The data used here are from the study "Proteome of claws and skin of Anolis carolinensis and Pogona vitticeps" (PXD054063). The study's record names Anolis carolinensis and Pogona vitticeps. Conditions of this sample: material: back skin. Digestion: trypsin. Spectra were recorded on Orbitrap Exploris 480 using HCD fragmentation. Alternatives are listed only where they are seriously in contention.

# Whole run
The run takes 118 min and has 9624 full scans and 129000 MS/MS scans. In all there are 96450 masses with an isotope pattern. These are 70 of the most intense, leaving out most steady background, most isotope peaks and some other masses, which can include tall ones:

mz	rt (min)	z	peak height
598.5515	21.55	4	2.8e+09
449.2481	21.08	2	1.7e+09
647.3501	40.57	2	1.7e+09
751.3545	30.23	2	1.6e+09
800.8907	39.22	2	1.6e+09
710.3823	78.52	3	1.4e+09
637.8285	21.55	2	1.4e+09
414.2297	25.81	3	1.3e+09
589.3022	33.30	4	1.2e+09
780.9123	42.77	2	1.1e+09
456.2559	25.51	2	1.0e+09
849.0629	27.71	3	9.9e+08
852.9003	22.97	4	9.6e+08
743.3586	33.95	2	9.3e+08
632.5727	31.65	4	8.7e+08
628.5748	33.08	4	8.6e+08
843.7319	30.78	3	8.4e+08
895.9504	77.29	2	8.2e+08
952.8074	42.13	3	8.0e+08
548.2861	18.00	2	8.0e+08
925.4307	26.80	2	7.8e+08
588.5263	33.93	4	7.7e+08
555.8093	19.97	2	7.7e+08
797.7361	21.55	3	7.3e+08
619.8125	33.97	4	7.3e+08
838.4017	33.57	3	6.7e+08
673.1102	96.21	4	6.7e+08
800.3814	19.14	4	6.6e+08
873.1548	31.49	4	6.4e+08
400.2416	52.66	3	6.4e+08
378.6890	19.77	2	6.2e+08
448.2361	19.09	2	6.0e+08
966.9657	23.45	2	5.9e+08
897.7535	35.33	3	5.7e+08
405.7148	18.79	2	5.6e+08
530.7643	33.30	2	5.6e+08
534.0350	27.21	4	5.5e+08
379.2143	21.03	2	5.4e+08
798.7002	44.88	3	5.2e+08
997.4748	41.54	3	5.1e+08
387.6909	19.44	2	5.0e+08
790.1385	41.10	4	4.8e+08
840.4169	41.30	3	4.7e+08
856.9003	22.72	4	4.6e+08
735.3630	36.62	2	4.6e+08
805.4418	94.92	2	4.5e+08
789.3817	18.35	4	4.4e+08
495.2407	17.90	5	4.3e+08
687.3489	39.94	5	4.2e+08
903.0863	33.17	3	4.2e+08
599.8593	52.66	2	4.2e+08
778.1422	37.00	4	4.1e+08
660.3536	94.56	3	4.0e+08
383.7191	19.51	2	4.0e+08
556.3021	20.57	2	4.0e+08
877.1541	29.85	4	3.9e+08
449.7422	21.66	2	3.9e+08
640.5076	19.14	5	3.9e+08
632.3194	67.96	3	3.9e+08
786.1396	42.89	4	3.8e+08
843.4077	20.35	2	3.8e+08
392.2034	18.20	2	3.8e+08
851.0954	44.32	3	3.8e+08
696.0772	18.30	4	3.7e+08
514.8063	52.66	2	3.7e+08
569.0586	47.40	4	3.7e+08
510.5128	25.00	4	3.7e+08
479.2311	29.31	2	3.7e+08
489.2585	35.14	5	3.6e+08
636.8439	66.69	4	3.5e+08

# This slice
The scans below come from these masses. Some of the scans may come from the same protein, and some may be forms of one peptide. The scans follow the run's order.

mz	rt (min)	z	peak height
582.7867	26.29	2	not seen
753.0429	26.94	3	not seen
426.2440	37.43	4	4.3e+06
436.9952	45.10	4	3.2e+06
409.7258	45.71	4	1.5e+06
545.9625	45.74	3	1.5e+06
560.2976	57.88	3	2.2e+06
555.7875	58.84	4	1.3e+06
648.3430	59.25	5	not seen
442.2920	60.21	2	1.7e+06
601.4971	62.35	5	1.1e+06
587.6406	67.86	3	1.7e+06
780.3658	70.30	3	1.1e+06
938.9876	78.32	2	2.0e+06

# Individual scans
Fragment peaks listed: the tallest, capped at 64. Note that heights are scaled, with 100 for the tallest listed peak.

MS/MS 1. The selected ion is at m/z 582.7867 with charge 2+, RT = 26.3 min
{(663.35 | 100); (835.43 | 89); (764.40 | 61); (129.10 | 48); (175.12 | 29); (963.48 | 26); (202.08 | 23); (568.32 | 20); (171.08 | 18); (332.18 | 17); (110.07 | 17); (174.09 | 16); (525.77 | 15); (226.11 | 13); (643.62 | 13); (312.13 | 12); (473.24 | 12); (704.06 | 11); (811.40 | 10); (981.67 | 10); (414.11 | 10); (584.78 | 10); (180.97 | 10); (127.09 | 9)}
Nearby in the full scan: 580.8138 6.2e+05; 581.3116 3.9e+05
Interpreted peaks: 663.35 = y5+; 835.43 = y7+; 764.40 = y6+; 175.12 = y1+; 963.48 = y8+; 202.08 = b2+; 332.18 = y5++; 174.09 = a2+; 312.13 = b3-H2O+; 473.24 = y8-H2O++
Likeliest peptide: NSQATPEVYR (very strong)

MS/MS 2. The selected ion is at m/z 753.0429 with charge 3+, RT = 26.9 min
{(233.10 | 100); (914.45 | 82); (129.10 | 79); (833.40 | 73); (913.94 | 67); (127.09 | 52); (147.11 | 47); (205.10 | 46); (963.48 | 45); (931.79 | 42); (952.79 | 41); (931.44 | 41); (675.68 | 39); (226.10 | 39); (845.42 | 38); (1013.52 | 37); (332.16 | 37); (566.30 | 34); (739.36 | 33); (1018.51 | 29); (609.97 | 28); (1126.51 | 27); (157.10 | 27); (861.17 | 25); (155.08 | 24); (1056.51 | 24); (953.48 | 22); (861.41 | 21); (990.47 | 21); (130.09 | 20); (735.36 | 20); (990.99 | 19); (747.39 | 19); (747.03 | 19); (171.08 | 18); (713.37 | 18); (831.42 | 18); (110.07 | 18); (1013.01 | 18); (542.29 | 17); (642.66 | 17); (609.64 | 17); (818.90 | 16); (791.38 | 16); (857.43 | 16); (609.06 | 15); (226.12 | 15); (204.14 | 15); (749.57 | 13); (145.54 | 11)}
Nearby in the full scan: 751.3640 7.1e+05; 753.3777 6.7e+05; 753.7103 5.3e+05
Interpreted peaks: 233.10 = b2+; 914.45 = y17++ 13C; 129.10 = y1-H2O+; 833.40 = y8+; 913.94 = y17++; 147.11 = y1+; 205.10 = a2+; 963.48 = y18++; 675.68 = y19+++; 845.42 = y16++; 332.16 = b3+; 566.30 = y11++; 1018.51 = y10+; 1126.51 = b10+; 990.47 = b19-H2O++; 130.09 = y1-NH3+; 747.03 = precursor-H2O+++; 110.07 = immonium H; 1013.01 = y19++; 642.66 = y18+++
Likeliest peptide: TMVVHAKEDDLGKGGNEESLK (strong)

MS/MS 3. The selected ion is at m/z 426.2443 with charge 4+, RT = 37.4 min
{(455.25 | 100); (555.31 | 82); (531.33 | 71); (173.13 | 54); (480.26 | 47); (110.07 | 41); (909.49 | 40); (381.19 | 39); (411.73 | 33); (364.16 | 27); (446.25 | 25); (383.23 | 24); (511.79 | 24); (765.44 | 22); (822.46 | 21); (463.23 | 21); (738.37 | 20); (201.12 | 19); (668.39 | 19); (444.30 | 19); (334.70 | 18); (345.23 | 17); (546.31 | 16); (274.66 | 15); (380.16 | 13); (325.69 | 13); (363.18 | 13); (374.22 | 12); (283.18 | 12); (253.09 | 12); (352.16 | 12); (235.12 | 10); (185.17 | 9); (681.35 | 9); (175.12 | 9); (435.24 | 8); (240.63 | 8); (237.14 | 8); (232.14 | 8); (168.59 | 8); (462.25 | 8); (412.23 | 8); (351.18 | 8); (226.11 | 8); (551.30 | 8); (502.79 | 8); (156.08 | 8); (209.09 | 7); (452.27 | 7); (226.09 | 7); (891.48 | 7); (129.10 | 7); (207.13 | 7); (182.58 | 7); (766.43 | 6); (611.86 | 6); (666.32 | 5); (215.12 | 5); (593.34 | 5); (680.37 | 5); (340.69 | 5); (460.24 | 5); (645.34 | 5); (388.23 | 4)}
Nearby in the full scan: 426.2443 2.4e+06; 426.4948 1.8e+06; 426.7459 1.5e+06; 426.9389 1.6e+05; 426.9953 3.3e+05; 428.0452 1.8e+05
Interpreted peaks: 455.25 = y9++; 555.31 = y11++; 531.33 = y5+; 173.13 = int IS-CO; 480.26 = b4+; 110.07 = immonium H; 909.49 = y9+; 381.19 = b3+; 411.73 = y8++; 364.16 = b3-NH3+; 446.25 = y9-H2O++; 383.23 = y7++; 511.79 = y10++; 765.44 = y7+; 822.46 = y8+; 463.23 = b4-NH3+; 201.12 = int IS; 668.39 = y6+; 444.30 = y4+; 334.70 = y6++; 345.23 = y3+; 546.31 = y11-H2O++; 325.69 = y6-H2O++; 363.18 = b3-H2O+; 374.22 = y7-H2O++; 253.09 = int DH; 352.16 = int DHV; 235.12 = int PH; 175.12 = y1+; 240.63 = b4++; 237.14 = int HV; 232.14 = y2+; 462.25 = b4-H2O+; 502.79 = y10-H2O++; 452.27 = a4+; 891.48 = y9-H2O+; 207.13 = int PH-CO; 182.58 = b3-NH3++; 611.86 = y12++; 215.12 = y2-NH3+; 593.34 = b5+; 680.37 = b6+; 340.69 = b6++; 388.23 = b7-H2O++
Likeliest peptide: KDHVISLSGPHSVIGR (very strong)

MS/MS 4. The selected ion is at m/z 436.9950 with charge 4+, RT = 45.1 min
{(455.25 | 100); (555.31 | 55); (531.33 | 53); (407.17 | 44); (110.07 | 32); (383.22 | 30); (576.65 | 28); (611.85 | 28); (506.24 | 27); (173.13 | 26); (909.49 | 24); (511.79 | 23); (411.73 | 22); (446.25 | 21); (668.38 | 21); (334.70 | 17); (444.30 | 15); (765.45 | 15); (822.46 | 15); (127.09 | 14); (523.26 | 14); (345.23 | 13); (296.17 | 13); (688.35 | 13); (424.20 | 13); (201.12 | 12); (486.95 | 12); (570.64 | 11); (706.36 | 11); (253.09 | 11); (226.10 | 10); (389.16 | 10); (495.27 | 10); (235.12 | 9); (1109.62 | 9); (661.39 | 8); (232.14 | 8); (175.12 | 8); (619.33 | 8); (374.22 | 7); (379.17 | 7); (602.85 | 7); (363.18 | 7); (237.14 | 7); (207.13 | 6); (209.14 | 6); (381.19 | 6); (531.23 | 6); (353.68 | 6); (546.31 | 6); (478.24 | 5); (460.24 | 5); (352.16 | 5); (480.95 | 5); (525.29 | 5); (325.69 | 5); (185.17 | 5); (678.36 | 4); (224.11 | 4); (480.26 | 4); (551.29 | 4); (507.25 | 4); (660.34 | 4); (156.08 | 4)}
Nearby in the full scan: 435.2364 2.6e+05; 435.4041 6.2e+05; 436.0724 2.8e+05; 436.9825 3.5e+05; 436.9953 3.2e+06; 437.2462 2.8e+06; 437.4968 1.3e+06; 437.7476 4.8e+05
Interpreted peaks: 455.25 = y9++; 555.31 = y11++; 531.33 = y5+; 407.17 = b3-NH3+; 110.07 = immonium H; 383.22 = y7++; 611.85 = y12++; 506.24 = b4-NH3+; 173.13 = int IS-CO; 909.49 = y9+; 511.79 = y10++; 411.73 = y8++; 446.25 = y9-H2O++; 668.38 = y6+; 334.70 = y6++; 444.30 = y4+; 765.45 = y7+; 822.46 = y8+; 523.26 = b4+; 345.23 = y3+; 424.20 = b3+; 201.12 = int IS; 486.95 = y14+++; 706.36 = b6-NH3+; 253.09 = int DH; 495.27 = a4+; 235.12 = int PH; 1109.62 = y11+; 661.39 = y13++; 232.14 = y2+; 175.12 = y1+; 619.33 = b5-NH3+; 374.22 = y7-H2O++; 379.17 = int SGPH; 602.85 = y12-H2O++; 237.14 = int HV; 207.13 = int PH-CO; 209.14 = int HV-CO; 353.68 = b6-NH3++; 546.31 = y11-H2O++; 352.16 = int DHV; 525.29 = y15+++; 325.69 = y6-H2O++
Likeliest peptide: [Carbamyl]-KDHVISLSGPHSVIGR (weak); or K[Carbamyl]DHVISLSGPHSVIGR (weak)

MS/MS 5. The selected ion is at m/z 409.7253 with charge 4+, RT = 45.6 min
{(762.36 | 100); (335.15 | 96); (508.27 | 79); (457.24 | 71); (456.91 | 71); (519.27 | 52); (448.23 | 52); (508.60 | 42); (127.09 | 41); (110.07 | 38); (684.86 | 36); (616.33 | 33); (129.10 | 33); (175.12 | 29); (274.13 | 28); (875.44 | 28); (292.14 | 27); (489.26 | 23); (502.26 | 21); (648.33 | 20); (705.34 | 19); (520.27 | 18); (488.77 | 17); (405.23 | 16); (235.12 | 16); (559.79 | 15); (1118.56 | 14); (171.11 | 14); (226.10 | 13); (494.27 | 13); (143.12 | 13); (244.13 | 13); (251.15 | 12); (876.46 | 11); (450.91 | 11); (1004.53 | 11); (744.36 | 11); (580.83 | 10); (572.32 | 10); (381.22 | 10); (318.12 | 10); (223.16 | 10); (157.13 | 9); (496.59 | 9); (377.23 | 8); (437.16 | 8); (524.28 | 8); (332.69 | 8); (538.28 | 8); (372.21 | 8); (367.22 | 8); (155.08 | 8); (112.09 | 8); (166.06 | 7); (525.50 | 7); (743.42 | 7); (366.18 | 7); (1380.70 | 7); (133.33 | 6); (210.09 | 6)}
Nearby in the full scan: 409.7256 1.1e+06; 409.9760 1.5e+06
Interpreted peaks: 762.36 = y7+; 335.15 = y2+; 508.27 = y14+++; 457.24 = y12+++ 13C; 456.91 = y12+++; 519.27 = y4+; 448.23 = y3+; 127.09 = int GP-CO; 110.07 = immonium H; 684.86 = y12++; 616.33 = y11++; 175.12 = y1+; 875.44 = y8+; 292.14 = int GPH; 489.26 = y13+++; 502.26 = y9++; 705.34 = y6+; 405.23 = b4+; 235.12 = int PH; 559.79 = y10++; 1118.56 = y10+; 171.11 = b2+; 143.12 = a2+; 244.13 = int DK; 251.15 = int HL; 744.36 = y7-H2O+; 381.22 = b7++; 318.12 = y2-NH3+; 223.16 = int HL-CO; 377.23 = a4+; 372.21 = b7-H2O++; 155.08 = int GP; 112.09 = immonium R-NH3; 743.42 = b7-H2O+
Likeliest peptide: LGPHLDKLGGEALC[Carbamidomethyl]R (very strong)

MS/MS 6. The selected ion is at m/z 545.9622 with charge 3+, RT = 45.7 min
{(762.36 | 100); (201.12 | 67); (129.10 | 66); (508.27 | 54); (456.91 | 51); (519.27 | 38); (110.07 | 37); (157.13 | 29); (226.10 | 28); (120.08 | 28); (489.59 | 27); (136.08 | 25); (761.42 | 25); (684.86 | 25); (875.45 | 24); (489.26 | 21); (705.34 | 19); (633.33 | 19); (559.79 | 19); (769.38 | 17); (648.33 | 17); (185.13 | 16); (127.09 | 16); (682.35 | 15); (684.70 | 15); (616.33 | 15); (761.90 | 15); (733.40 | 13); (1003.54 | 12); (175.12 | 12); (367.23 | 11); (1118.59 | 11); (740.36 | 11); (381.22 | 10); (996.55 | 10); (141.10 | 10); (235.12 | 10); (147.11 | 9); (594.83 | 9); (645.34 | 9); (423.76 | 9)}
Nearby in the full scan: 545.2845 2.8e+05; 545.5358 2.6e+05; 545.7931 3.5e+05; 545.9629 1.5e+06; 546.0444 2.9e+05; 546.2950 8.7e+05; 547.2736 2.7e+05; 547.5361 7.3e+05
The same neutral mass as scan 5, in a different charge state and at about the same time. Shared peaks include scan 5's y7+, y8+, y10++, y11++, y12++, y12+++, y13+++ and y14+++.
Interpreted peaks: 762.36 = y7+; 508.27 = y14+++; 456.91 = y12+++; 519.27 = y4+; 110.07 = immonium H; 489.59 = y13+++ 13C; 761.42 = b7+; 684.86 = y12++; 875.45 = y8+; 489.26 = y13+++; 705.34 = y6+; 633.33 = b6+; 559.79 = y10++; 616.33 = y11++; 761.90 = y14++; 1003.54 = y9+; 175.12 = y1+; 381.22 = b7++; 594.83 = b12++
Likeliest peptide: LGPHLDKLGGEALC[Carbamidomethyl]R (very strong)

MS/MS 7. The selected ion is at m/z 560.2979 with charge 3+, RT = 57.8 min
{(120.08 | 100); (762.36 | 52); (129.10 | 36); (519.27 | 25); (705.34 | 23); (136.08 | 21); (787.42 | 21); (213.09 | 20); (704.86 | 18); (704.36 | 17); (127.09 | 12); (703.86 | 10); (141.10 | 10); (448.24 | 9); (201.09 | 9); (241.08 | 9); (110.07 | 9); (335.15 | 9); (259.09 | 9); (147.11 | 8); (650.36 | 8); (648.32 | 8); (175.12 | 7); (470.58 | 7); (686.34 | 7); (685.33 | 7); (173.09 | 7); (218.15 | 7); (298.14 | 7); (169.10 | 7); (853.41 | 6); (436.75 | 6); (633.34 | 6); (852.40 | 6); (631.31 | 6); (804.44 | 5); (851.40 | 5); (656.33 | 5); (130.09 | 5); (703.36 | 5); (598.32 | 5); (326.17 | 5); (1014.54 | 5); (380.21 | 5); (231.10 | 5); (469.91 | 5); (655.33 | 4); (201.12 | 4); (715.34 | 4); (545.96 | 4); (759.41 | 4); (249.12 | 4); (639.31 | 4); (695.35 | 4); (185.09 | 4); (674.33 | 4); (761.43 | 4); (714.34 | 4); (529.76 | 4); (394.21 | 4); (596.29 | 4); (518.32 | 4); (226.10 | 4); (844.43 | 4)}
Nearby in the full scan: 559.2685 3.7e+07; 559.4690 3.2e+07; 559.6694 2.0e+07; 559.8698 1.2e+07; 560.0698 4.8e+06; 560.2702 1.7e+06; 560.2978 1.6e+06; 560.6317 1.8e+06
Interpreted peaks: no assignments
Likeliest peptide: unidentified

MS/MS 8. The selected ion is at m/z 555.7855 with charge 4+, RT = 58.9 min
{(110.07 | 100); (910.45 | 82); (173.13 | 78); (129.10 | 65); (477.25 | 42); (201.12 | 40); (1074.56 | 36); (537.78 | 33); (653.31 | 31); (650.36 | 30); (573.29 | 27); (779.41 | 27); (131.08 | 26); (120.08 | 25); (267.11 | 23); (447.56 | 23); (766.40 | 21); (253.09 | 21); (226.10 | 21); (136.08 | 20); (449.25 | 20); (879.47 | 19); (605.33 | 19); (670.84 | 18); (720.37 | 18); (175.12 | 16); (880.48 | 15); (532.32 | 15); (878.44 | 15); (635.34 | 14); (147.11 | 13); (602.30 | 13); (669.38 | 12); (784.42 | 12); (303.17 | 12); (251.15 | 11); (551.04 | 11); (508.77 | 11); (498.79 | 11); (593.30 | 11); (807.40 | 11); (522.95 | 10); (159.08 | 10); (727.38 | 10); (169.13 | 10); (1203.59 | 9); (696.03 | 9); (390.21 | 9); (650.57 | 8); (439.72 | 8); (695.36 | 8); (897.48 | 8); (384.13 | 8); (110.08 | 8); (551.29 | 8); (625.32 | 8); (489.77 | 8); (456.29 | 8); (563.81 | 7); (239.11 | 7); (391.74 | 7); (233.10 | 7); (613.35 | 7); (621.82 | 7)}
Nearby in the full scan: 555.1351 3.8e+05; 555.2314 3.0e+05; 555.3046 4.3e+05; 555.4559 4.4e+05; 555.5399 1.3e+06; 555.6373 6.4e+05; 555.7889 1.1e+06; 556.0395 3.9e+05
Interpreted peaks: 110.07 = immonium H; 477.25 = y4+; 1074.56 = y10+; 537.78 = y10++; 653.31 = b6+; 573.29 = b10++; 131.08 = int AS-CO; 267.11 = int HE; 447.56 = y12+++; 766.40 = b7+; 253.09 = b2+; 879.47 = b8+; 605.33 = y5+; 670.84 = y12++; 720.37 = y6+; 175.12 = y1+; 878.44 = y8+; 602.30 = y11++; 303.17 = y5++; 251.15 = int LH; 551.04 = precursor-H2O++++; 508.77 = b9++; 593.30 = y11-H2O++; 807.40 = y7+; 522.95 = y14+++; 159.08 = int AS; 727.38 = y13++; 1203.59 = y11+; 390.21 = y3+; 439.72 = y8++; 384.13 = b3+; 551.29 = precursor-NH3++++; 239.11 = int HE-CO; 621.82 = b11++
Likeliest peptide: HDMLGVLLHEPVASDKSSQR via the M+1 peak (strong)

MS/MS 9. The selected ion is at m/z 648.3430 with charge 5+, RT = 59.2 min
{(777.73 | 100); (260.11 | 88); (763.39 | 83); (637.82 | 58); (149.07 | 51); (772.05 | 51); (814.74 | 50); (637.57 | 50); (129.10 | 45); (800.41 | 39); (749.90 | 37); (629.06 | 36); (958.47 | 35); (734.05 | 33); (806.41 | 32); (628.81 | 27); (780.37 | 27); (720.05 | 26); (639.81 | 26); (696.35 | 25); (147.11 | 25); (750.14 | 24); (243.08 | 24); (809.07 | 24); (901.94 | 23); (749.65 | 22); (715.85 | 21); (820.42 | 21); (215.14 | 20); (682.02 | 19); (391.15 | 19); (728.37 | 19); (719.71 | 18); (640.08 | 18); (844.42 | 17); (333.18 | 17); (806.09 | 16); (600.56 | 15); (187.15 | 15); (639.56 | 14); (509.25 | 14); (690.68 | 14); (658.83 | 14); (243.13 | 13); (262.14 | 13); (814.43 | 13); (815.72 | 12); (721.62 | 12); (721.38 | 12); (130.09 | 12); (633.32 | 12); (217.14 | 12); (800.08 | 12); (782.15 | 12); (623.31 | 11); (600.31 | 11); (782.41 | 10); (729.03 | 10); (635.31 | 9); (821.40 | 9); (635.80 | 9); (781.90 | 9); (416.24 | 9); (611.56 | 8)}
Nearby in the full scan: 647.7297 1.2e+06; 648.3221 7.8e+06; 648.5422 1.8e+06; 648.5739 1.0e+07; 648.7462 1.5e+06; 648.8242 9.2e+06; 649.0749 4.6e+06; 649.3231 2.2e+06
Interpreted peaks: no assignments
Likeliest peptide: none found

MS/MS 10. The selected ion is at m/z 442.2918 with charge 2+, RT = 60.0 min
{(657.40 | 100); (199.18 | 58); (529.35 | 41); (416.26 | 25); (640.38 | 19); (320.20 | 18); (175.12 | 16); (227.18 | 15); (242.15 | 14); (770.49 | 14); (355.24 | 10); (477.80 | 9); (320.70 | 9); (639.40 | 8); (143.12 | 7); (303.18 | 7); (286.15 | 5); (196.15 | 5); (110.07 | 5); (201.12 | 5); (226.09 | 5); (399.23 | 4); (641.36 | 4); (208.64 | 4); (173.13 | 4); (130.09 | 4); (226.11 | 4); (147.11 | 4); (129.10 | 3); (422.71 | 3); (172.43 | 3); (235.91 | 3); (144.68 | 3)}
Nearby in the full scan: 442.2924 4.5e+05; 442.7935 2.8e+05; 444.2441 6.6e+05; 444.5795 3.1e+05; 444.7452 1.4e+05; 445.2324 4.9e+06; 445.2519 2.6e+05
Interpreted peaks: 657.40 = y5+; 199.18 = a2+; 529.35 = y4+; 416.26 = y3+; 640.38 = y5-NH3+; 175.12 = y1+; 227.18 = b2+; 242.15 = int LQ; 770.49 = y6+; 355.24 = b3+; 303.18 = y2+; 286.15 = y2-NH3+; 399.23 = y3-NH3+
Likeliest peptide: LLQILQR (very weak); or ILQLLQR (very weak); or LIQLLQR (very weak)

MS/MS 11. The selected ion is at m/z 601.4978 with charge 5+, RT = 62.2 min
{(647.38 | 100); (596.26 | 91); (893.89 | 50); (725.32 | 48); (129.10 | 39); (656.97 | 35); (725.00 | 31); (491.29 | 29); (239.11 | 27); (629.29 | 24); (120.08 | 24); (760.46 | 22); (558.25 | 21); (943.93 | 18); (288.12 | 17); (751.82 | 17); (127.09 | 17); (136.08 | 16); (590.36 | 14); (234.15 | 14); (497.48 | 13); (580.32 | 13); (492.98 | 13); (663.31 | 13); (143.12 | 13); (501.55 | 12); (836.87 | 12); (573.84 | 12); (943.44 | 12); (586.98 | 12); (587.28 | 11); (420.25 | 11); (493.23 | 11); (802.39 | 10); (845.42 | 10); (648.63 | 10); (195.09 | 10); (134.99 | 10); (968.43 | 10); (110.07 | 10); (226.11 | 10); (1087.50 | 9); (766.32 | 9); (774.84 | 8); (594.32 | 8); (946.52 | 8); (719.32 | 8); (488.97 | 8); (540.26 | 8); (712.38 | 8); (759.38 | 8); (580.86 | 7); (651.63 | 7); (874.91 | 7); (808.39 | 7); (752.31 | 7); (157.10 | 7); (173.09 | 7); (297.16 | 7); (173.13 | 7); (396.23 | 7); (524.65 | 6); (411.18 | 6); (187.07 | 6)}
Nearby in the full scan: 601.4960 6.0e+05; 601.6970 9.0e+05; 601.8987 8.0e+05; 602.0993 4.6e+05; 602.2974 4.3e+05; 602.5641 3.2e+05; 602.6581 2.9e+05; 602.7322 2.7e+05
Interpreted peaks: 647.38 = y7+; 596.26 = b17+++; 893.89 = b17++; 129.10 = y1-H2O+; 725.00 = b21+++; 491.29 = y5+; 239.11 = b2+; 629.29 = b18+++; 760.46 = y8+; 558.25 = b16+++; 288.12 = int TAD; 751.82 = b14++; 590.36 = y6+; 234.15 = y2+; 501.55 = b14+++; 836.87 = b16++; 943.44 = b18++; 420.25 = y4+; 195.09 = int HG; 110.07 = immonium H; 946.52 = y10+; 157.10 = int VG; 173.09 = int TA; 411.18 = b11+++; 187.07 = int AD
Likeliest peptide: THGGPDDEERHVGDLGNVTADALGVASVSK (strong)

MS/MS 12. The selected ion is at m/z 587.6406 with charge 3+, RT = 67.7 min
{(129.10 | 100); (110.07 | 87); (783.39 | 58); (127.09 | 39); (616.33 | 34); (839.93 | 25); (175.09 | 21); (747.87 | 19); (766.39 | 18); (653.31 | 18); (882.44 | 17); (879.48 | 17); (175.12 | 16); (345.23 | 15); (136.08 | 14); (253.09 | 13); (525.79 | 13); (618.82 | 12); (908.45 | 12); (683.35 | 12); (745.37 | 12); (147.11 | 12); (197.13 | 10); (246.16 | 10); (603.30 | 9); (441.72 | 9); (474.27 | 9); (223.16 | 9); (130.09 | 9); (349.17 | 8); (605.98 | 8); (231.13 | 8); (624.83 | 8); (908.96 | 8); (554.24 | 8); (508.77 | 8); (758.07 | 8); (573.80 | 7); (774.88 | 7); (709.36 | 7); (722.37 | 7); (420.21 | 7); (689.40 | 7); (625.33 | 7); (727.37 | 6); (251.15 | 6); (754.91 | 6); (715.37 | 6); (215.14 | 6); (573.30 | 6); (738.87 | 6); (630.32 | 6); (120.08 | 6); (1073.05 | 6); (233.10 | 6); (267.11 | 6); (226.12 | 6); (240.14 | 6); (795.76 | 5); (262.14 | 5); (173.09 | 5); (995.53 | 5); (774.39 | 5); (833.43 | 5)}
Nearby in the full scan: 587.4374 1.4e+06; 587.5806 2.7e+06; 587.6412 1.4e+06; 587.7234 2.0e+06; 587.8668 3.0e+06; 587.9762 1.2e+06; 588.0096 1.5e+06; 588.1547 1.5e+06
Interpreted peaks: 129.10 = y1-H2O+; 110.07 = immonium H; 616.33 = y6+; 175.09 = y3++; 766.39 = b7+; 653.31 = b6+; 882.44 = y8+; 879.48 = b8+; 253.09 = b2+; 745.37 = y7+; 147.11 = y1+; 441.72 = y8++; 130.09 = y1-NH3+; 349.17 = y3+; 554.24 = b5+; 508.77 = b9++; 573.80 = b10++ 13C; 420.21 = y4+; 689.40 = y13++; 727.37 = y7-H2O+; 754.91 = y14++; 573.30 = b10++; 262.14 = y2+; 995.53 = y9+
Likeliest peptide: HDMLGVLLHEPVASDK (very strong)

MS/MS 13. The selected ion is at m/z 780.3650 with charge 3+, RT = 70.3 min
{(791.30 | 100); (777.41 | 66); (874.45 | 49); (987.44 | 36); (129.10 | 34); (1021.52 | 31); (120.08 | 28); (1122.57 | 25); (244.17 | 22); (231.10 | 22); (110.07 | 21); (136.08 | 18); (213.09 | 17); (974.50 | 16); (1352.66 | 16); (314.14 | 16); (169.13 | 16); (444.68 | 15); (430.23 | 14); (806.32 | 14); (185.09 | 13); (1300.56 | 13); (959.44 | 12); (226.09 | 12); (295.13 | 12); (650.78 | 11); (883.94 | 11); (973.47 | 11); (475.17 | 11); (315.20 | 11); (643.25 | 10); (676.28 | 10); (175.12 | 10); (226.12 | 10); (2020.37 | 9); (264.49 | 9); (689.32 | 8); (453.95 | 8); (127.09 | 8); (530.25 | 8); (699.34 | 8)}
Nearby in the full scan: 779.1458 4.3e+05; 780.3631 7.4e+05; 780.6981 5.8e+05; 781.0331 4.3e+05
Interpreted peaks: 791.30 = b7+; 874.45 = y8+; 987.44 = b9+; 129.10 = y1-H2O+; 1021.52 = y9+; 120.08 = immonium F; 1122.57 = y10+; 244.17 = y2+; 231.10 = int TE; 213.09 = int DP; 1352.66 = y12+; 444.68 = b8++; 430.23 = y4+; 185.09 = int DP-CO; 1300.56 = b12-H2O+; 295.13 = b5++; 650.78 = b12-H2O++; 315.20 = y3+; 676.28 = b6+
Likeliest peptide: RGDMESDPVTETFTTELDAPK (very strong)

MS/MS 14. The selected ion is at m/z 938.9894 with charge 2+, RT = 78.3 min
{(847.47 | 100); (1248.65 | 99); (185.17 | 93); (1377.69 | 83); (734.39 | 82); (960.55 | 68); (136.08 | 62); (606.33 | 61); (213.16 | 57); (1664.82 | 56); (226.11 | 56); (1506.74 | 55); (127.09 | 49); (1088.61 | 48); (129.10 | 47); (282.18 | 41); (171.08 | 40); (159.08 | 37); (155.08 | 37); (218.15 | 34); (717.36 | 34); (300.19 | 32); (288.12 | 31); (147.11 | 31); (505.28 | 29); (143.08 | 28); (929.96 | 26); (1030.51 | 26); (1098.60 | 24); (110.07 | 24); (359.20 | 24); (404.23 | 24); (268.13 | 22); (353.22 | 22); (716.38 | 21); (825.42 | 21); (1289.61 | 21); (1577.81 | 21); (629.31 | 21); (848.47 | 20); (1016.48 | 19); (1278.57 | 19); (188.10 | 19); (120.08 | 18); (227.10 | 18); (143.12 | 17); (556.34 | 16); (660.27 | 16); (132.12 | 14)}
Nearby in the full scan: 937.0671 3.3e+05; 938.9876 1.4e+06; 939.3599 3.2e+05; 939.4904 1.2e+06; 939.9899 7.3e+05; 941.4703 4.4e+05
Interpreted peaks: 847.47 = y7+; 1248.65 = y10+; 185.17 = a2+; 1377.69 = y11+; 734.39 = y6+; 960.55 = y8+; 606.33 = y5+; 213.16 = b2+; 1664.82 = y14+; 1506.74 = y12+; 1088.61 = y9+; 129.10 = y1-H2O+; 282.18 = b3-H2O+; 159.08 = int SA; 218.15 = y2+; 717.36 = y6-NH3+; 300.19 = b3+; 288.12 = int SAE; 147.11 = y1+; 505.28 = y4+; 1030.51 = b9+; 404.23 = y3+; 353.22 = b4-H2O+; 716.38 = y6-H2O+
Likeliest peptide: VLSAEEC[Carbamidomethyl]QLIQTTWAK (strong)

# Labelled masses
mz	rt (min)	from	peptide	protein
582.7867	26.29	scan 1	NSQATPEVYR	TNC
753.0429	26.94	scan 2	TMVVHAKEDDLGKGGNEESLK	SOD1
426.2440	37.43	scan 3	KDHVISLSGPHSVIGR	SOD1
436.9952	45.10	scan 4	[Carbamyl]-KDHVISLSGPHSVIGR (site uncertain)	SOD1
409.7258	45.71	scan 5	LGPHLDKLGGEALC[Carbamidomethyl]R	Hemoglobin subunit alpha-D-like (A0ABM5EZL1) (or a close relative)
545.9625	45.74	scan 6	LGPHLDKLGGEALC[Carbamidomethyl]R	Hemoglobin subunit alpha-D-like (A0ABM5EZL1) (or a close relative)
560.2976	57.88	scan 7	no label	-
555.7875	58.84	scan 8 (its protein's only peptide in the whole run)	HDMLGVLLHEPVASDKSSQR via the M+1 peak	Calsequestrin (A0A6J0VJ48) (rests on one peptide)
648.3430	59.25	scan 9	no label	-
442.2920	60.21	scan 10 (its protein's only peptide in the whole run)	LLQILQR (I or L uncertain)	KCNH7 (rests on one peptide)
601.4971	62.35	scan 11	THGGPDDEERHVGDLGNVTADALGVASVSK	SOD1
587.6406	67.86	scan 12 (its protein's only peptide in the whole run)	HDMLGVLLHEPVASDK	Calsequestrin (A0A6J0VJ48) (rests on one peptide)
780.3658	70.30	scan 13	RGDMESDPVTETFTTELDAPK	TNC
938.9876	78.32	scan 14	VLSAEEC[Carbamidomethyl]QLIQTTWAK	Hemoglobin subunit alpha-D-like (A0ABM5EZL1) (or a close relative)

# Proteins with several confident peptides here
- Scans 1 and 13: 2 peptides of Tenascin isoform X3 (TNC, A0ABM5F5I1). These scans cover residues 940-960 and 978-987 of its 2174 residues.
- Scans 2, 3, 4 and 11: 3 peptides of Superoxide dismutase [Cu-Zn] (SOD1, A0A6J0TTK4). These scans cover residues 80-146 of its 164 residues.
- Scans 5, 6 and 14: 2 peptides of Hemoglobin subunit alpha-D-like (LOC140702511, A0ABM5EZL1). These scans cover residues 2-32 of its 142 residues.
- Scans 8 and 12: 2 peptides of Calsequestrin (LOC110091118, A0A6J0VJ48). These scans cover residues 49-68 of its 395 residues.